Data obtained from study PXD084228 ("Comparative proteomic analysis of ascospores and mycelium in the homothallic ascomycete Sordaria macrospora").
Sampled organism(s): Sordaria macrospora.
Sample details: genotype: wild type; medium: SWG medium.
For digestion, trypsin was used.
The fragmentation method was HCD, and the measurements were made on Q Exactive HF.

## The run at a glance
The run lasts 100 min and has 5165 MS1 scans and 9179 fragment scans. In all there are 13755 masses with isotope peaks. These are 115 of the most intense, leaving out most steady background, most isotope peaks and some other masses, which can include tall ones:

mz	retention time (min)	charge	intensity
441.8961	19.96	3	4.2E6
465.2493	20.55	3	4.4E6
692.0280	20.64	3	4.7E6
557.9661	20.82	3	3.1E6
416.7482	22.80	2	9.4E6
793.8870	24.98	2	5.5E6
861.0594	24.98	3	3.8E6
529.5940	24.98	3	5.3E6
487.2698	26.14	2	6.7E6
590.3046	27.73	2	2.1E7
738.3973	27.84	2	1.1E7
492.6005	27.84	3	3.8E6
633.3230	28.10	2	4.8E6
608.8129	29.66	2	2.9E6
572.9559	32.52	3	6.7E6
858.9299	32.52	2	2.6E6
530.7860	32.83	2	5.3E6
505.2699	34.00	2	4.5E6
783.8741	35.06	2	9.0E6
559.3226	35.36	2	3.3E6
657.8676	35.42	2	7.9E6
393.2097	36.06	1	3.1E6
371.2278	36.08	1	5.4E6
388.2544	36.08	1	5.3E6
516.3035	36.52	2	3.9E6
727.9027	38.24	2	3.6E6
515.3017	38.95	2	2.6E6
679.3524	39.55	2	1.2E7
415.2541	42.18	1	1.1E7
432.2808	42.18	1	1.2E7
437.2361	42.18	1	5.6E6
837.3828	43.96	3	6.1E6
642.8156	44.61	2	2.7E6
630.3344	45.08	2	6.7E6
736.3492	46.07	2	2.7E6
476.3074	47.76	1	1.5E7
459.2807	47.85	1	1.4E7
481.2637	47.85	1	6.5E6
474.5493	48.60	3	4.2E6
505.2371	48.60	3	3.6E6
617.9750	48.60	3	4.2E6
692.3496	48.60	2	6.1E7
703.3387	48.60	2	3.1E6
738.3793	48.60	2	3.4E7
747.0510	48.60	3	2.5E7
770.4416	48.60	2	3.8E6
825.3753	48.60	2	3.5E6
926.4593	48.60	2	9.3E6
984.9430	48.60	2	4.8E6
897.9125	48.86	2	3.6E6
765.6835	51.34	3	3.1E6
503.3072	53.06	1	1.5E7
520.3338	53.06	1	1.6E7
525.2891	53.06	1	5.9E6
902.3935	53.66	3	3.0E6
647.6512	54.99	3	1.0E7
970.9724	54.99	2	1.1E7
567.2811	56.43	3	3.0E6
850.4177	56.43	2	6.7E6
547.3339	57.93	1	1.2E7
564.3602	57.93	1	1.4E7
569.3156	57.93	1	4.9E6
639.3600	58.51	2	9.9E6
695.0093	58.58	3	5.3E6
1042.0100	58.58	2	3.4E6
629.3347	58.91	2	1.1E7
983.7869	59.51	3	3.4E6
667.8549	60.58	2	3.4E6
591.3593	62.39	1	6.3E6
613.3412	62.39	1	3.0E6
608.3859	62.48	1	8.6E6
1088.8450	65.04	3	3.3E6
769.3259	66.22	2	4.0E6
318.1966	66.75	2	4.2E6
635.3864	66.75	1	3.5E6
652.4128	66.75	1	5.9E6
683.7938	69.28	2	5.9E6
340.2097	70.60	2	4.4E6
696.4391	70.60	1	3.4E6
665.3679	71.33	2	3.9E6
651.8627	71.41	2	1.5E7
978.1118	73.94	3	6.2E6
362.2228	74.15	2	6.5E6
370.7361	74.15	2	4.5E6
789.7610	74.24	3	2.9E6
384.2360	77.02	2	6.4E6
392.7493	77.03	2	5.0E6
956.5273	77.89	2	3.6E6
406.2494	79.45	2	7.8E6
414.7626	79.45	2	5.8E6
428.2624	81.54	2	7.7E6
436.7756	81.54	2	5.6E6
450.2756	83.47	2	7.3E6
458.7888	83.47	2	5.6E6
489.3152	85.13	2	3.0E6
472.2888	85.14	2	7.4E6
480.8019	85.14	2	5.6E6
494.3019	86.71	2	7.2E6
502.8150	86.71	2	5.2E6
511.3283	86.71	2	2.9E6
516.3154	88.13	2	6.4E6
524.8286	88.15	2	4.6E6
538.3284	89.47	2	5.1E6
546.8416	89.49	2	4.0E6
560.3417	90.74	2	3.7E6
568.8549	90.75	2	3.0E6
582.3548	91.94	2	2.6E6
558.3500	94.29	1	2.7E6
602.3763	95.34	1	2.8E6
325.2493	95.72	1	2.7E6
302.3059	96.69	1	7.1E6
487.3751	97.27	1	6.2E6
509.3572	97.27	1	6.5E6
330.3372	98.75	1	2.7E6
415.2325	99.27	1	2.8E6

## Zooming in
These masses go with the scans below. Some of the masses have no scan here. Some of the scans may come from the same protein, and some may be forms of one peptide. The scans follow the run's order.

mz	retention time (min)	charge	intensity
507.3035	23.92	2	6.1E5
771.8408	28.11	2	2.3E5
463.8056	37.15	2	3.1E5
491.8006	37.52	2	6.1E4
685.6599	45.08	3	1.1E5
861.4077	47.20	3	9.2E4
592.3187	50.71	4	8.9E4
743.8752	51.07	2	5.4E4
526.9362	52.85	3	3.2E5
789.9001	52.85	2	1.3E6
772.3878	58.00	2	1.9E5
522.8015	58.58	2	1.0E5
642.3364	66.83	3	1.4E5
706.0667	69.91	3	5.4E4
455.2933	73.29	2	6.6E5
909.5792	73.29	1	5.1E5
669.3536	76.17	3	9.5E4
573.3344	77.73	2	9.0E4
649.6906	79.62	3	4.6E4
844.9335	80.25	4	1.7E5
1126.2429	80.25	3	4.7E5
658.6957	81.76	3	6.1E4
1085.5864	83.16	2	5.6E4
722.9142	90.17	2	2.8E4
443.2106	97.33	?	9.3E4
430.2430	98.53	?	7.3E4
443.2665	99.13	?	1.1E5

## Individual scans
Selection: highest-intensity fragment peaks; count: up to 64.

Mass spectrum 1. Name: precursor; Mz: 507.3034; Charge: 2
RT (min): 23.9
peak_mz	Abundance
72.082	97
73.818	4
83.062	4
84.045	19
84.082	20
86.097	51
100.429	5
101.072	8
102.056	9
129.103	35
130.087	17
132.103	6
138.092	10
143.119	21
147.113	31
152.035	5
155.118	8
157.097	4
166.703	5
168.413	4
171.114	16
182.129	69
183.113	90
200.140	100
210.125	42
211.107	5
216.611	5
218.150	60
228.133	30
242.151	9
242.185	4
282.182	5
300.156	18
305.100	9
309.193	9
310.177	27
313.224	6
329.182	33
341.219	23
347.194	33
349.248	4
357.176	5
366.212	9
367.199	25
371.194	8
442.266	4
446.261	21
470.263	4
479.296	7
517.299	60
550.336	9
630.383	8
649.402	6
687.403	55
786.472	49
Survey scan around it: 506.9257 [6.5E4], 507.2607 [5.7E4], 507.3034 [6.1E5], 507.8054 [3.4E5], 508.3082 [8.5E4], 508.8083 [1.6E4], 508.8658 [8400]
Matched peaks: 147.113 (y1 +K); 218.150 (y2 +A); 347.194 (y3 +E); 446.261 (y4 +V); 517.299 (y5 +A); 630.383 (y6 +I); 687.403 (y7 +G); 786.472 (y8 +V); 228.133 (b2 +QV); 129.103 (y1-H2O); 130.087 (y1-NH3); 329.182 (y3-H2O); 210.125 (b2-H2O); 211.107 (b2-NH3); 309.193 (b3-H2O); 310.177 (b3-NH3); 366.212 (b4-H2O); 367.199 (b4-NH3); 479.296 (b5-H2O); 550.336 (b6-H2O); 649.402 (b7-H2O); 101.072 (a1); 200.140 (a2); 143.119 (internal GI-CO); 157.097 (internal VG); 171.114 (internal GI); 242.151 (internal GIA); 300.156 (internal AVE); 341.219 (internal VGIA); 371.194 (internal AVEA); 72.082 (immonium V); 84.045 (immonium E-H2O); 84.082 (immonium K-NH3); 86.097 (immonium L/I); 102.056 (immonium E)
Top candidate: QVVGIAVEAK
Assignment confidence: high
Close rivals: none found
Source protein: 26S proteasome regulatory subunit RPN2 (SMACR_08623, A0A8S8ZDR2)

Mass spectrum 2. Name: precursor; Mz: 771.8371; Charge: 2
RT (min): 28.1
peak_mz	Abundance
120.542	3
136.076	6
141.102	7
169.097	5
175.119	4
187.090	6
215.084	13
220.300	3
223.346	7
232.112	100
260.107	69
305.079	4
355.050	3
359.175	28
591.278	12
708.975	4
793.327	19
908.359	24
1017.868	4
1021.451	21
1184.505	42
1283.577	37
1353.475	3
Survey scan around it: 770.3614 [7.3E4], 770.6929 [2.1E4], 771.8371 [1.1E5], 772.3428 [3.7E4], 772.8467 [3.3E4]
Matched peaks: 175.119 (y1 +R); 591.278 (y5); 793.327 (y7 +SD); 908.359 (y8 +D); 1021.451 (y9 +L); 1184.505 (y10 +Y); 1283.577 (y11 +V); 260.107 (b2 +C(cam)V); 359.175 (b3 +V); 232.112 (a2); 136.076 (immonium Y)
Top candidate: C(cam)VVYLDSDEEASR
Assignment confidence: fairly high
Close rivals: none found
Source protein: 26S proteasome regulatory subunit RPN2 (SMACR_08623, A0A8S8ZDR2)

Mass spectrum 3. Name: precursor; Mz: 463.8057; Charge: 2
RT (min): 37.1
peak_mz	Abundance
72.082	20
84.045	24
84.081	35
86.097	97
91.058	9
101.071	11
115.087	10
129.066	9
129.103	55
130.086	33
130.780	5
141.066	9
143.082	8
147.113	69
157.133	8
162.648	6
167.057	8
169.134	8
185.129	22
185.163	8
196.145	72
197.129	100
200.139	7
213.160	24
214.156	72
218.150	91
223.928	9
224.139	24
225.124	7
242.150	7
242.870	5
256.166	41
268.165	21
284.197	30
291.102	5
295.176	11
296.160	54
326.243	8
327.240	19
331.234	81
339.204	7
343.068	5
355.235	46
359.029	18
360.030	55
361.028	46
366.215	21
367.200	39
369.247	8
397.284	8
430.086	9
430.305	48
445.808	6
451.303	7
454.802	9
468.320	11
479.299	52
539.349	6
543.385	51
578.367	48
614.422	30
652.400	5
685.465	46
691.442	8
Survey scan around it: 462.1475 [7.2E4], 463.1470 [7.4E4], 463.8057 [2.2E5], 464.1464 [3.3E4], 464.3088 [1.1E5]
Matched peaks: 147.113 (y1 +K); 218.150 (y2 +A); 331.234 (y3 +L); 430.305 (y4 +V); 543.385 (y5 +L); 614.422 (y6 +A); 685.465 (y7 +A); 242.150 (b2 +QL); 129.103 (y1-H2O); 130.086 (y1-NH3); 200.139 (y2-H2O); 224.139 (b2-H2O); 225.124 (b2-NH3); 295.176 (b3-H2O); 296.160 (b3-NH3); 366.215 (b4-H2O); 367.200 (b4-NH3); 479.299 (b5-H2O); 578.367 (b6-H2O); 691.442 (b7-H2O); 101.071 (a1); 214.156 (a2); 454.802 (parent-H2O 2+); 115.087 (internal AA-CO); 143.082 (internal AA); 157.133 (internal LA-CO); 185.129 (internal LA); 185.163 (internal LV-CO); 213.160 (internal LV); 256.166 (internal LAA); 284.197 (internal ALV); 326.243 (internal LVL); 355.235 (internal AALV); 369.247 (internal LAAL); 397.284 (internal ALVL); 72.082 (immonium V); 84.045 (immonium Q-NH3); 84.081 (immonium K-NH3); 86.097 (immonium L/I)
Top candidate: QLAALVLAK
Assignment confidence: high
Close rivals: none found
Source protein: 26S proteasome regulatory subunit RPN2 (SMACR_08623, A0A8S8ZDR2)

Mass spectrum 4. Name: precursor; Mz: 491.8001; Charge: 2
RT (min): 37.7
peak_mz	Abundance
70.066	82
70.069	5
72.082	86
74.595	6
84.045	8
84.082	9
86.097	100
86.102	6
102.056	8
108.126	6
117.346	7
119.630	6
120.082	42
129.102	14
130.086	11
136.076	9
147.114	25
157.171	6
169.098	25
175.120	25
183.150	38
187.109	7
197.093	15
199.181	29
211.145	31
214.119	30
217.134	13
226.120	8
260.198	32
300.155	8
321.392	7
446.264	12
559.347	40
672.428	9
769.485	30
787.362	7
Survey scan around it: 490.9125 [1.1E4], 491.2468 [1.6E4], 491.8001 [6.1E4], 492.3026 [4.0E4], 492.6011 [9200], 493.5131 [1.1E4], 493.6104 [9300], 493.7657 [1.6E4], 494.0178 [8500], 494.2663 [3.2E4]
Matched peaks: 147.114 (y1 +K); 260.198 (y2 +L); 446.264 (y4 +GE); 559.347 (y5 +L); 672.428 (y6 +I); 769.485 (y7 +P); 214.119 (b2 +VN); 129.102 (y1-H2O); 130.086 (y1-NH3); 197.093 (b2-NH3); 183.150 (internal PI-CO); 211.145 (internal PI); 300.155 (internal LGE); 70.066 (immonium P); 72.082 (immonium V); 84.045 (immonium E-H2O); 84.082 (immonium K-NH3); 86.097 (immonium L/I); 102.056 (immonium E)
Top candidate: VNPILGELK
Assignment confidence: high
Close rivals: none found
Source protein: Dynein heavy chain, cytoplasmic (SMACR_00761, A0A8S9A2I0)

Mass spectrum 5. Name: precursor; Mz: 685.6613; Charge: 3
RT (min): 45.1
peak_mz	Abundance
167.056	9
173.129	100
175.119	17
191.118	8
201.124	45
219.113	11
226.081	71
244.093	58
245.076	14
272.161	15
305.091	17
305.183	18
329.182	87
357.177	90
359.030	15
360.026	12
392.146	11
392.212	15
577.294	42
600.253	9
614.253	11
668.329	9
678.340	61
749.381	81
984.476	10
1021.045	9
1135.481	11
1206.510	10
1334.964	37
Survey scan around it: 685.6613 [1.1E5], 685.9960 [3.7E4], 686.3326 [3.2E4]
Matched peaks: 305.183 (y3 +SAK); 392.212 (y4 +S); 577.294 (y6 +GQ); 678.340 (y7 +T); 749.381 (y8 +A); 201.124 (b2 +TV); 272.161 (b3 +A); 1135.481 (b10); 1206.510 (b11 +A); 173.129 (a2); 191.118 (internal AF-CO); 219.113 (internal AF); 245.076 (internal ED); 329.182 (internal VATG); 357.177 (internal DAVA); 392.146 (internal FED)
Top candidate: TVAFEDLDEDAVATGQSSAK picked at isotope +1
Assignment confidence: fairly high
Close rivals: none found
Source protein: Dynein heavy chain, cytoplasmic (SMACR_00761, A0A8S9A2I0)

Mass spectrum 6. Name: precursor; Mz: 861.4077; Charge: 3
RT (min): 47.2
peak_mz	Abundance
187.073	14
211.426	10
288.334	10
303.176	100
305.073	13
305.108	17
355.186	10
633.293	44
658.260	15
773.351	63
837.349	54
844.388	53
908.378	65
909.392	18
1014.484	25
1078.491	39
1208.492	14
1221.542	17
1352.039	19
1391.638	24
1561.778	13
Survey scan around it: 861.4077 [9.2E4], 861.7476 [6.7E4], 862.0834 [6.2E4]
Matched peaks: 303.176 (y2 +QR); 633.293 (y6); 837.349 (y8 +GM(ox)); 908.378 (y9 +A); 1078.491 (y11 +GI); 187.073 (b2 +DA); 658.260 (b6); 1221.542 (b12); 1391.638 (b14 +LG); 1561.778 (b16 +LG); 773.351 (y8-CH4SO); 844.388 (y9-CH4SO)
Top candidate: DADQEVIQHGGALGLGIAGM(ox)GTGDQR
Assignment confidence: fairly high
Close rivals: none found
Source protein: 26S proteasome regulatory subunit RPN2 (SMACR_08623, A0A8S8ZDR2)

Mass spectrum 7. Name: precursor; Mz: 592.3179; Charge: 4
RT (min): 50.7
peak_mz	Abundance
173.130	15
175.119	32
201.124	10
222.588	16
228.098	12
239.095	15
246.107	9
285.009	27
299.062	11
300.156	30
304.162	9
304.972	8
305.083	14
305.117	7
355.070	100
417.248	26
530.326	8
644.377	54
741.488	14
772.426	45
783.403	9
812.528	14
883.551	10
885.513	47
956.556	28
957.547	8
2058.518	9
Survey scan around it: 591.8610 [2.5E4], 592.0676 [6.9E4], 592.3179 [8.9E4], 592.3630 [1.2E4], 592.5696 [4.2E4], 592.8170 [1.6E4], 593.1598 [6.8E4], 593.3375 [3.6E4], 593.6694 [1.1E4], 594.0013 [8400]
Matched peaks: 175.119 (y1 +R); 304.162 (y2 +E); 417.248 (y3 +I); 530.326 (y4 +I); 644.377 (y5 +N); 772.426 (y6 +Q); 885.513 (y7 +L); 956.556 (y8 +A); 246.107 (b3 +SAS); 228.098 (b3-H2O); 173.130 (internal SI-CO); 201.124 (internal SI)
Top candidate: SASIAQVHDTATQVALQNIIER picked at isotope +1
Assignment confidence: fairly high
Close rivals: none found
Source protein: 26S proteasome regulatory subunit RPN2 (SMACR_08623, A0A8S8ZDR2)

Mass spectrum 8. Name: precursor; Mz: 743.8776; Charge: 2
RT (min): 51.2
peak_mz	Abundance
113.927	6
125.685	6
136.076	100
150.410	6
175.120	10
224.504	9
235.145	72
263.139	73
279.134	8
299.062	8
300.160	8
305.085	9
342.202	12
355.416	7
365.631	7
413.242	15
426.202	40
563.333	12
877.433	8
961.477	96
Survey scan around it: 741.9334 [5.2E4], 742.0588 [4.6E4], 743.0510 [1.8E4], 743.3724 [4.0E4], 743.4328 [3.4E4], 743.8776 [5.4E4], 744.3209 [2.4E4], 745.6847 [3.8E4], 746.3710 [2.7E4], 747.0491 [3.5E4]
Matched peaks: 175.120 (y1 +R); 563.333 (y4 +FLQ); 961.477 (y8); 263.139 (b2 +YV); 426.202 (b3 +Y); 235.145 (a2); 136.076 (immonium Y)
Top candidate: YVYVPEGDFLQR picked at isotope +1
Assignment confidence: medium
Close rivals: none found
Source protein: Dynein heavy chain, cytoplasmic (SMACR_00761, A0A8S9A2I0), if the peptide is right

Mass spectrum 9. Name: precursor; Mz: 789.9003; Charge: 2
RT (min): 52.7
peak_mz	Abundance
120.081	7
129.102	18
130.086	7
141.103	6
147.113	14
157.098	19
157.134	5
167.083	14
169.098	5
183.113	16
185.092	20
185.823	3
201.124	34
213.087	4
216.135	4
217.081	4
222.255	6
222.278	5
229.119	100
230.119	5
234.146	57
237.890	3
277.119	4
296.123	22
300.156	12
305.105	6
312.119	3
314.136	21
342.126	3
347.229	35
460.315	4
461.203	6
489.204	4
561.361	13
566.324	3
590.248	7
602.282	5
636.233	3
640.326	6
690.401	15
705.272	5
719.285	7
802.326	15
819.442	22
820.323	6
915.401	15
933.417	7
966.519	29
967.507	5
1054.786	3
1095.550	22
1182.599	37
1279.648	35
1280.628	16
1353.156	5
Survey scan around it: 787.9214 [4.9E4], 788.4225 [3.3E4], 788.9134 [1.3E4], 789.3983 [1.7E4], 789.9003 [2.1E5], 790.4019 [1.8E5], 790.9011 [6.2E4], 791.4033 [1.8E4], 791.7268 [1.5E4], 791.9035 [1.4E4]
Matched peaks: 147.113 (y1 +K); 234.146 (y2 +S); 347.229 (y3 +I); 460.315 (y4 +I); 561.361 (y5 +T); 690.401 (y6 +E); 819.442 (y7 +E); 966.519 (y8 +F); 1095.550 (y9 +E); 1182.599 (y10 +S); 1279.648 (y11 +P); 640.326 (y11 2+); 229.119 (b2 +LD); 300.156 (b3 +A); 129.102 (y1-H2O); 130.086 (y1-NH3); 216.135 (y2-H2O); 201.124 (a2); 141.103 (internal AP-CO); 157.098 (internal PS-CO); 167.083 (internal PS-H2O); 169.098 (internal AP); 185.092 (internal PS); 217.081 (internal SE); 277.119 (internal EF); 296.123 (internal PSE-H2O); 314.136 (internal PSE); 461.203 (internal PSEF); 590.248 (internal PSEFE); 719.285 (internal PSEFEE); 120.081 (immonium F)
Top candidate: LDAPSEFEETIISK
Assignment confidence: high
Close rivals: none found
Source protein: 26S proteasome regulatory subunit RPN2 (SMACR_08623, A0A8S8ZDR2)

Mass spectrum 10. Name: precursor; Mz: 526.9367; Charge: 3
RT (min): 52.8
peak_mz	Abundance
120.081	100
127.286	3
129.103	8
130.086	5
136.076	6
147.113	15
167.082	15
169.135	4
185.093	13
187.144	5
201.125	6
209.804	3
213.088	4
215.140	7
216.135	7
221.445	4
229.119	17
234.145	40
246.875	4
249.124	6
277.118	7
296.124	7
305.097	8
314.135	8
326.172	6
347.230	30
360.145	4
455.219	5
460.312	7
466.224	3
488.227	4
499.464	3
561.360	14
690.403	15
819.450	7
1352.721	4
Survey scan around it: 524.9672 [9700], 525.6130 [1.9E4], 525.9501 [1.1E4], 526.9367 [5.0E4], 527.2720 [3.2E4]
Same neutral mass as scan 9, at another charge and at about the same time. Shared peaks include scan 9's b2, y1, y2, y3, y4, y5, y6 and y7.
Matched peaks: 147.113 (y1 +K); 234.145 (y2 +S); 347.230 (y3 +I); 460.312 (y4 +I); 561.360 (y5 +T); 690.403 (y6 +E); 819.450 (y7 +E); 229.119 (b2 +LD); 129.103 (y1-H2O); 130.086 (y1-NH3); 216.135 (y2-H2O); 466.224 (b5-H2O); 201.125 (a2); 167.082 (internal PS-H2O); 185.093 (internal PS); 187.144 (internal TI-CO); 215.140 (internal TI); 249.124 (internal EF-CO); 277.118 (internal EF); 296.124 (internal PSE-H2O); 314.135 (internal PSE); 120.081 (immonium F)
Top candidate: LDAPSEFEETIISK
Assignment confidence: high
Close rivals: none found
Source protein: 26S proteasome regulatory subunit RPN2 (SMACR_08623, A0A8S8ZDR2)

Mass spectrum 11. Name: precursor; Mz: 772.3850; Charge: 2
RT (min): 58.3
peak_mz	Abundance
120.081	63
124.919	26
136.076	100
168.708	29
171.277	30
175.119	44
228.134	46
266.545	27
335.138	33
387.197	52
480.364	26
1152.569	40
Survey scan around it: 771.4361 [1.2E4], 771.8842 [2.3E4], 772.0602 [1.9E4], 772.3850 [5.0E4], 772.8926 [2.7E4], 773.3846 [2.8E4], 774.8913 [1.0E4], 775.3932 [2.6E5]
Matched peaks: 175.119 (y1 +R); 387.197 (y3 +PD); 1152.569 (y10); 228.134 (b2 +LN); 120.081 (immonium F); 136.076 (immonium Y)
Top candidate: LNYGFEYLGVPDR picked at isotope +1
Assignment confidence: fairly high
Close rivals: none found
Source protein: Dynein heavy chain, cytoplasmic (SMACR_00761, A0A8S9A2I0)

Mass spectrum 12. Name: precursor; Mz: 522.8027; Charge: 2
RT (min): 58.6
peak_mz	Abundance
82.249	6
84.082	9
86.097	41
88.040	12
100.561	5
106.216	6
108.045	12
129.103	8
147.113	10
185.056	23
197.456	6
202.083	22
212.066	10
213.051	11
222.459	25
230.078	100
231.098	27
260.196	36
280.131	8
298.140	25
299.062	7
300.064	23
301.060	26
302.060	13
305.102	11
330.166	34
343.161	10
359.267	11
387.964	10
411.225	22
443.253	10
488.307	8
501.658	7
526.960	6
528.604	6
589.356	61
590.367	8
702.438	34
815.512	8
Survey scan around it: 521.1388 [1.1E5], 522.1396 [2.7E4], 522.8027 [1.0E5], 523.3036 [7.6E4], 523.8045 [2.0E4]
Matched peaks: 147.113 (y1 +K); 260.196 (y2 +L); 359.267 (y3 +V); 488.307 (y4 +E); 589.356 (y5 +T); 702.438 (y6 +I); 230.078 (b2 +DN); 343.161 (b3 +L); 129.103 (y1-H2O); 212.066 (b2-H2O); 213.051 (b2-NH3); 88.040 (a1); 202.083 (a2); 231.098 (internal TE); 330.166 (internal TEV); 443.253 (internal ITEV); 84.082 (immonium K-NH3); 86.097 (immonium L/I)
Top candidate: DNLITEVLK
Assignment confidence: high
Close rivals: none found
Source protein: Dynein heavy chain, cytoplasmic (SMACR_00761, A0A8S9A2I0)

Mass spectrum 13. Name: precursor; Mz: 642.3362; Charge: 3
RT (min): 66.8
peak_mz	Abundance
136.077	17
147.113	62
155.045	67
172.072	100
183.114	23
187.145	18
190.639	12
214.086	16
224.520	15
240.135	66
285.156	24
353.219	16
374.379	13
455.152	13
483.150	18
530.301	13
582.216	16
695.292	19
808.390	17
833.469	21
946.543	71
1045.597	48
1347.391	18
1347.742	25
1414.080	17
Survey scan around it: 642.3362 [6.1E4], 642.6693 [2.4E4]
Matched peaks: 147.113 (y1 +K); 833.469 (y7); 946.543 (y8 +I); 1045.597 (y9 +V); 172.072 (b2 +GN); 285.156 (b3 +I); 155.045 (b2-NH3); 483.150 (internal DDDH)
Top candidate: GNILDDDHVIETLETLK
Assignment confidence: fairly high
Close rivals: none found
Source protein: Dynein heavy chain, cytoplasmic (SMACR_00761, A0A8S9A2I0)

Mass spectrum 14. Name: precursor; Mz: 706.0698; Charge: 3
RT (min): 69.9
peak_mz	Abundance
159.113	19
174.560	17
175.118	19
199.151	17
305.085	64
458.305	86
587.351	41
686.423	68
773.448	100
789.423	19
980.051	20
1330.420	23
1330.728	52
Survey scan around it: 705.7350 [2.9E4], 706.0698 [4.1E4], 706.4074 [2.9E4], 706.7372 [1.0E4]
Matched peaks: 175.118 (y1 +R); 458.305 (y4 +GLI); 587.351 (y5 +E); 686.423 (y6 +V); 773.448 (y7 +S); 980.051 (y17 2+); 789.423 (b7)
Top candidate: GVYEAIRPLETLSVEGLIR picked at isotope +1
Assignment confidence: fairly high
Close rivals: none found
Source protein: Dynein heavy chain, cytoplasmic (SMACR_00761, A0A8S9A2I0)

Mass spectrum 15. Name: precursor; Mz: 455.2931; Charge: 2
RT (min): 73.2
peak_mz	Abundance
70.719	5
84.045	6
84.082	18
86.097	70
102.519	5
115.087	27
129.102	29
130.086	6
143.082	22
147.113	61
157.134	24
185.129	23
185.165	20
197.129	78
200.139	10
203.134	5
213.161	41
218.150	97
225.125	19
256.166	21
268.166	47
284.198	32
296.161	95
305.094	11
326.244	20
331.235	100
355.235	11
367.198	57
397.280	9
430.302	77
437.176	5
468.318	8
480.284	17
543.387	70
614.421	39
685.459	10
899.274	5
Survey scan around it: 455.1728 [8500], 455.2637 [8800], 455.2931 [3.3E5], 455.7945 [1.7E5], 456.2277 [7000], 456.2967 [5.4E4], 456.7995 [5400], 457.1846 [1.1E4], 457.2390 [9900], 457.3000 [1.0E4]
Compared with scan 3, this peptide measures about 17.03 Da lighter. The peaks in common include scan 3's y1, y2, y3, y4, y5, y6 and y7. Shifted by that mass: that scan's b2 to 225.125.
Matched peaks: 147.113 (y1 +K); 218.150 (y2 +A); 331.235 (y3 +L); 430.302 (y4 +V); 543.387 (y5 +L); 614.421 (y6 +A); 685.459 (y7 +A); 225.125 (b2 +(pyro)-QL); 296.161 (b3 +A); 367.198 (b4 +A); 480.284 (b5 +L); 129.102 (y1-H2O); 130.086 (y1-NH3); 200.139 (y2-H2O); 84.045 (a1); 197.129 (a2); 268.166 (a3); 115.087 (internal AA-CO); 143.082 (internal AA); 157.134 (internal LA-CO); 185.129 (internal LA); 185.165 (internal LV-CO); 213.161 (internal LV); 256.166 (internal LAA); 284.198 (internal ALV); 326.244 (internal LVL); 355.235 (internal AALV); 397.280 (internal ALVL); 84.082 (immonium K-NH3); 86.097 (immonium L/I)
Top candidate: (pyro)-QLAALVLAK
Assignment confidence: high
Close rivals: none found
Source protein: 26S proteasome regulatory subunit RPN2 (SMACR_08623, A0A8S8ZDR2)

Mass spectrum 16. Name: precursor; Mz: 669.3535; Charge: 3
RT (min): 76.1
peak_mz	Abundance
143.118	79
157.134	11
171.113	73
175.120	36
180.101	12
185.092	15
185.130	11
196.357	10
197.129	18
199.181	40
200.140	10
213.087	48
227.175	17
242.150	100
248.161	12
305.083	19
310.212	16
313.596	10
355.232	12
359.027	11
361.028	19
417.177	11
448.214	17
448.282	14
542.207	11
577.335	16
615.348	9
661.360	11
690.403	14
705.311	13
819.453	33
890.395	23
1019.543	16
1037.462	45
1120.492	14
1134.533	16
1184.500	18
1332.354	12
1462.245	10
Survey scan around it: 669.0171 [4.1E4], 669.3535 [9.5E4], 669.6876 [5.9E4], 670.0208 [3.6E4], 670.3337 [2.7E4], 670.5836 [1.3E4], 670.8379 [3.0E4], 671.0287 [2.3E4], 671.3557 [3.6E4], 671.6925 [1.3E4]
Matched peaks: 175.120 (y1 +R); 448.214 (y4 +SAD); 705.311 (y6 +QE); 890.395 (y8 +GQ); 1037.462 (y9 +F); 1184.500 (y10 +M(ox)); 171.113 (b2 +GI); 242.150 (b3 +A); 355.232 (b4 +L); 143.118 (a2); 157.134 (internal IA-CO); 185.130 (internal IA); 199.181 (internal LI-CO); 227.175 (internal LI)
Top candidate: GIALGIALIM(ox)FGQQESADR
Assignment confidence: high
Close rivals: none found
Source protein: 26S proteasome regulatory subunit RPN2 (SMACR_08623, A0A8S8ZDR2)

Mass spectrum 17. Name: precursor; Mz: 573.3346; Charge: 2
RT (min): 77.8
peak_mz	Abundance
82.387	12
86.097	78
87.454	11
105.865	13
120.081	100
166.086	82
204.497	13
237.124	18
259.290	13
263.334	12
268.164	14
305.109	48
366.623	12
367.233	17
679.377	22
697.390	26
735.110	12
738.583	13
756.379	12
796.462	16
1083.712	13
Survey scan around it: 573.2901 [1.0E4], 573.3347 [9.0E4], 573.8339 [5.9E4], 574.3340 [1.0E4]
Matched peaks: 166.086 (y1 +F); 237.124 (y2 +A); 268.164 (b3 +PGL); 367.233 (b4 +V); 697.390 (b8); 796.462 (b9 +V); 679.377 (b8-H2O); 86.097 (immonium L/I); 120.081 (immonium F)
Top candidate: PGLVTATGVLAF
Assignment confidence: high
Close rivals: none found
Source protein: 26S proteasome regulatory subunit RPN2 (SMACR_08623, A0A8S8ZDR2)

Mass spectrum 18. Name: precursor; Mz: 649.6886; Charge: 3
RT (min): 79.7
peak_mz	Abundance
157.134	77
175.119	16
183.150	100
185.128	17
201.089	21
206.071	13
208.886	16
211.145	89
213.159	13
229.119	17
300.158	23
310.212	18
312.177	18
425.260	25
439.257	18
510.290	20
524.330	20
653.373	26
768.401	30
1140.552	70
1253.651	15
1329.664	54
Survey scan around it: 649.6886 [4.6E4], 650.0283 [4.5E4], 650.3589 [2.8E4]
Matched peaks: 175.119 (y1 +R); 312.177 (y2 +H); 425.260 (y3 +L); 524.330 (y4 +V); 653.373 (y5 +E); 768.401 (y6 +D); 1140.552 (y10); 1253.651 (y11 +I); 185.128 (b2 +AL); 157.134 (a2); 183.150 (internal LP-CO); 201.089 (internal EA); 211.145 (internal LP); 213.159 (internal LV); 229.119 (internal VE); 310.212 (internal PLV); 439.257 (internal PLVE); 510.290 (internal PLVEA)
Top candidate: ALPLVEAISGDLDEVLHR
Assignment confidence: high
Close rivals: none found
Source protein: Dynein heavy chain, cytoplasmic (SMACR_00761, A0A8S9A2I0)

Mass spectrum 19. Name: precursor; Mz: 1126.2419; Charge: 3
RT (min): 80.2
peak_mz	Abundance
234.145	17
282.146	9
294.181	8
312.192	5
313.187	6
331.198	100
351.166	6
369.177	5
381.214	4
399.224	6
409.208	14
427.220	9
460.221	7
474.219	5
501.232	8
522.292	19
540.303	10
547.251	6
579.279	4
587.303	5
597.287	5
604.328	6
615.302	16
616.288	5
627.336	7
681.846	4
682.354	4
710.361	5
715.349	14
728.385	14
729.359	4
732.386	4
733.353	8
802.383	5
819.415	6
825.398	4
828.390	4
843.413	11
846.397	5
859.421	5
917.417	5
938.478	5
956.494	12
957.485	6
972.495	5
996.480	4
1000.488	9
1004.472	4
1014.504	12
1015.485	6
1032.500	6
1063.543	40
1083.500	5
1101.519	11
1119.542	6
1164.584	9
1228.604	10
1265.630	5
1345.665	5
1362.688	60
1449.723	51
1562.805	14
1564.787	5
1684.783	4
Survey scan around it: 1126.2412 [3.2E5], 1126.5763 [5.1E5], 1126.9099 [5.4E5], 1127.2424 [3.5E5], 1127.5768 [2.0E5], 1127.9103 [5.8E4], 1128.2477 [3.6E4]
Matched peaks: 234.145 (y2 +SK); 331.198 (y3 +P); 604.328 (y6 +SSV); 732.386 (y7 +Q); 819.415 (y8 +S); 1063.543 (y10 +PF); 1164.584 (y11 +T); 1265.630 (y12 +T); 1362.688 (y13 +P); 681.846 (y13 2+); 1449.723 (y14 +S); 1562.805 (y15 +I); 427.220 (b4); 540.303 (b5 +L); 627.336 (b6 +S); 728.385 (b7 +T); 843.413 (b8 +D); 956.494 (b9 +I); 1228.604 (b13); 313.187 (y3-H2O); 587.303 (y6-NH3); 1345.665 (y13-NH3); 409.208 (b4-H2O); 522.292 (b5-H2O); 825.398 (b8-H2O); 938.478 (b9-H2O); 399.224 (a4); 294.181 (internal LPT-H2O); 312.192 (internal LPT); 460.221 (internal PFSQ); 547.251 (internal PFSQS); 615.302 (internal PTLSTD); 682.354 (y13 2+ M+1)
Top candidate: DLPTLSTDIGSGAIDSSALISPTTPFSQSSVPSK
Assignment confidence: high
Close rivals: none found
Source protein: 26S proteasome regulatory subunit RPN2 (SMACR_08623, A0A8S8ZDR2)

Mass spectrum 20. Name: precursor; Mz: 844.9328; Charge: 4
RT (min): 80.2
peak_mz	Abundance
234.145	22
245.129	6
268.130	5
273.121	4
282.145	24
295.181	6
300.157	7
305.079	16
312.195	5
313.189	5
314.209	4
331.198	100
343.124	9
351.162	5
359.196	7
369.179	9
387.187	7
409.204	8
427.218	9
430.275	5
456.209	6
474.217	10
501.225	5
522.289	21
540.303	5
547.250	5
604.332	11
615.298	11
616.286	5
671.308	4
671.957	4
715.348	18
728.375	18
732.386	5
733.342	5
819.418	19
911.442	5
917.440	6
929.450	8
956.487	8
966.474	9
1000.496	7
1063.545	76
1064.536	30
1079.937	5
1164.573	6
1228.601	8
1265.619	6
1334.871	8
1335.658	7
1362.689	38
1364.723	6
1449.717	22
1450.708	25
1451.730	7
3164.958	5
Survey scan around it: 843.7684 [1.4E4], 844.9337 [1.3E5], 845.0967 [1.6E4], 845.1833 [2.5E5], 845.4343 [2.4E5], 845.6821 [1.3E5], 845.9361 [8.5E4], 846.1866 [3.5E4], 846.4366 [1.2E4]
Same neutral mass as scan 19, at another charge and at about the same time. Shared peaks include that scan's y6, y7, y8, y10, y11, y12, y13 and y14.
Matched peaks: 234.145 (y2 +SK); 331.198 (y3 +P); 430.275 (y4 +V); 604.332 (y6 +SS); 732.386 (y7 +Q); 819.418 (y8 +S); 966.474 (y9 +F); 1063.545 (y10 +P); 1164.573 (y11 +T); 1265.619 (y12 +T); 1362.689 (y13 +P); 1449.717 (y14 +S); 427.218 (b4); 540.303 (b5 +L); 728.375 (b7 +ST); 956.487 (b9 +DI); 1228.601 (b13); 313.189 (y3-H2O); 715.348 (y7-NH3); 409.204 (b4-H2O); 522.289 (b5-H2O); 245.129 (internal PF); 300.157 (internal AID); 314.209 (internal LIS); 387.187 (internal TDIG); 547.250 (internal PFSQS); 615.298 (internal PTLSTD); 1450.708 (y14 M+1)
Top candidate: DLPTLSTDIGSGAIDSSALISPTTPFSQSSVPSK
Assignment confidence: high
Close rivals: none found
Source protein: 26S proteasome regulatory subunit RPN2 (SMACR_08623, A0A8S8ZDR2)

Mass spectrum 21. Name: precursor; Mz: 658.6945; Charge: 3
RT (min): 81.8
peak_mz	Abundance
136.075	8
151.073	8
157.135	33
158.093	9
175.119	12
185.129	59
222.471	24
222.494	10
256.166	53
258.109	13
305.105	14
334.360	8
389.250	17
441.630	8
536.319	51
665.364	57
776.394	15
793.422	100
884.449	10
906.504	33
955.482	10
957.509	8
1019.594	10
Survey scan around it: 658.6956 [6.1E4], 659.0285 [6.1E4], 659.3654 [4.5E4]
Matched peaks: 175.119 (y1 +R); 389.250 (y3 +LT); 536.319 (y4 +F); 665.364 (y5 +E); 793.422 (y6 +Q); 906.504 (y7 +L); 1019.594 (y8 +L); 185.129 (b2 +AL); 256.166 (b3 +A); 955.482 (b10); 158.093 (y1-NH3); 776.394 (y6-NH3); 157.135 (a2); 258.109 (internal QE)
Top candidate: ALAVQSQAADLLQEFLTR
Assignment confidence: high
Close rivals: none found
Source protein: Dynein heavy chain, cytoplasmic (SMACR_00761, A0A8S9A2I0)

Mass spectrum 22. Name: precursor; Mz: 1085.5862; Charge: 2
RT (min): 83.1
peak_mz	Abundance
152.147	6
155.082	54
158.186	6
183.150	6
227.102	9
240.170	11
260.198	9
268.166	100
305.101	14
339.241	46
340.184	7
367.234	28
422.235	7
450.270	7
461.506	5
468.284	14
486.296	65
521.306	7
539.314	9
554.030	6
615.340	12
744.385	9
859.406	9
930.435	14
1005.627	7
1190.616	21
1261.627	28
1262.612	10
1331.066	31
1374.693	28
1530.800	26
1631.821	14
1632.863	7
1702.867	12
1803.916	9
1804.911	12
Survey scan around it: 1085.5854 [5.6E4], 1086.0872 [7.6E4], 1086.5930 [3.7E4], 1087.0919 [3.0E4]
Against scan 17, the neutral mass is about 1024.50 Da heavier. Recurring here: scan 17's b3 and b4. Moved by the same mass: that scan's y1 to 1190.616 (y10 here), y2 to 1261.627 (y11 here).
Matched peaks: 260.198 (y2 +LK); 486.296 (y4 +PE); 615.340 (y5 +E); 744.385 (y6 +E); 859.406 (y7 +D); 930.435 (y8 +A); 1190.616 (y10 +FL); 1261.627 (y11 +A); 1374.693 (y12 +L); 1530.800 (y14 +GV); 1631.821 (y15 +T); 1702.867 (y16 +A); 1803.916 (y17 +T); 155.082 (b2 +PG); 268.166 (b3 +L); 367.234 (b4 +V); 468.284 (b5 +T); 539.314 (b6 +A); 450.270 (b5-H2O); 521.306 (b6-H2O); 240.170 (a3); 339.241 (a4); 227.102 (internal EP); 340.184 (internal PEL); 1804.911 (y17 M+1)
Top candidate: PGLVTATGVLAFLADEEPELK
Assignment confidence: high
Close rivals: none found
Source protein: 26S proteasome regulatory subunit RPN2 (SMACR_08623, A0A8S8ZDR2)

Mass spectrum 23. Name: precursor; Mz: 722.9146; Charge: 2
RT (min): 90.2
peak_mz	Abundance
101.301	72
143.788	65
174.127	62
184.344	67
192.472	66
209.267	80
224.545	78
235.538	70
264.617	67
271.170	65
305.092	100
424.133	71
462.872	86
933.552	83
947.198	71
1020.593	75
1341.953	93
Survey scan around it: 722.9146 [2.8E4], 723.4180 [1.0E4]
Matched peaks: 933.552 (y8); 1020.593 (y9 +S)
Top candidate: (pyro)-QISISGLLFTINR
Assignment confidence: low
Close rivals: none found
Source protein: Dynein heavy chain, cytoplasmic (SMACR_00761, A0A8S9A2I0), if the peptide is right

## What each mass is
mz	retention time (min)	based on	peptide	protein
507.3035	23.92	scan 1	QVVGIAVEAK	26S proteasome regulatory subunit RPN2 (A0A8S8ZDR2)
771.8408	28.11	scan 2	C(cam)VVYLDSDEEASR	26S proteasome regulatory subunit RPN2 (A0A8S8ZDR2)
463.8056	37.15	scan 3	QLAALVLAK	26S proteasome regulatory subunit RPN2 (A0A8S8ZDR2)
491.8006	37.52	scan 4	VNPILGELK	Dynein heavy chain, cytoplasmic (A0A8S9A2I0)
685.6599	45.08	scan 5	TVAFEDLDEDAVATGQSSAK picked at isotope +1	Dynein heavy chain, cytoplasmic (A0A8S9A2I0)
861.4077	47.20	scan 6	DADQEVIQHGGALGLGIAGM(ox)GTGDQR	26S proteasome regulatory subunit RPN2 (A0A8S8ZDR2)
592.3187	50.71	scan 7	SASIAQVHDTATQVALQNIIER picked at isotope +1	26S proteasome regulatory subunit RPN2 (A0A8S8ZDR2)
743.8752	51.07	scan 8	YVYVPEGDFLQR picked at isotope +1 (uncertain)	Dynein heavy chain, cytoplasmic (A0A8S9A2I0), if the peptide is right
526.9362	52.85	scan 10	LDAPSEFEETIISK	26S proteasome regulatory subunit RPN2 (A0A8S8ZDR2)
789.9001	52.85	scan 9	LDAPSEFEETIISK	26S proteasome regulatory subunit RPN2 (A0A8S8ZDR2)
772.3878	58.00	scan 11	LNYGFEYLGVPDR picked at isotope +1	Dynein heavy chain, cytoplasmic (A0A8S9A2I0)
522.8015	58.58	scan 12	DNLITEVLK	Dynein heavy chain, cytoplasmic (A0A8S9A2I0)
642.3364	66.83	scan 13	GNILDDDHVIETLETLK	Dynein heavy chain, cytoplasmic (A0A8S9A2I0)
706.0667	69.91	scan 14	GVYEAIRPLETLSVEGLIR picked at isotope +1	Dynein heavy chain, cytoplasmic (A0A8S9A2I0)
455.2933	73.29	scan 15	(pyro)-QLAALVLAK	26S proteasome regulatory subunit RPN2 (A0A8S8ZDR2)
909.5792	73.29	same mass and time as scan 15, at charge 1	(pyro)-QLAALVLAK	26S proteasome regulatory subunit RPN2 (A0A8S8ZDR2)
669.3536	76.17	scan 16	GIALGIALIM(ox)FGQQESADR	26S proteasome regulatory subunit RPN2 (A0A8S8ZDR2)
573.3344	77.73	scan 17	PGLVTATGVLAF	26S proteasome regulatory subunit RPN2 (A0A8S8ZDR2)
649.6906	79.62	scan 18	ALPLVEAISGDLDEVLHR	Dynein heavy chain, cytoplasmic (A0A8S9A2I0)
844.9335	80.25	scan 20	DLPTLSTDIGSGAIDSSALISPTTPFSQSSVPSK	26S proteasome regulatory subunit RPN2 (A0A8S8ZDR2)
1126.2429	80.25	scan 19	DLPTLSTDIGSGAIDSSALISPTTPFSQSSVPSK	26S proteasome regulatory subunit RPN2 (A0A8S8ZDR2)
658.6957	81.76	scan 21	ALAVQSQAADLLQEFLTR	Dynein heavy chain, cytoplasmic (A0A8S9A2I0)
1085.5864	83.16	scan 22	PGLVTATGVLAFLADEEPELK	26S proteasome regulatory subunit RPN2 (A0A8S8ZDR2)
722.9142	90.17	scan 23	(pyro)-QISISGLLFTINR (uncertain)	Dynein heavy chain, cytoplasmic (A0A8S9A2I0), if the peptide is right
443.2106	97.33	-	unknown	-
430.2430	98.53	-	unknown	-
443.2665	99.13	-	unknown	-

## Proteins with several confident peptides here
- Scans 1, 2, 3, 6, 7, 9, 10, 15, 16, 17, 19, 20 and 22: 10 peptides of 26S proteasome regulatory subunit RPN2 (SMACR_08623, A0A8S8ZDR2). These scans cover residues 2-22, 60-68, 92-105, 124-157, 183-204, 217-226, 303-315, 545-570 and 625-643 of its 1177 residues.
- Scans 4, 5, 11, 12, 13, 14, 18 and 21: 8 peptides of Dynein heavy chain, cytoplasmic (SMACR_00761, A0A8S9A2I0). These scans cover residues 410-427, 1438-1446, 1903-1915, 2400-2446, 2815-2833 and 3770-3786 of its 4367 residues. Scans 8 and 23 may belong here too.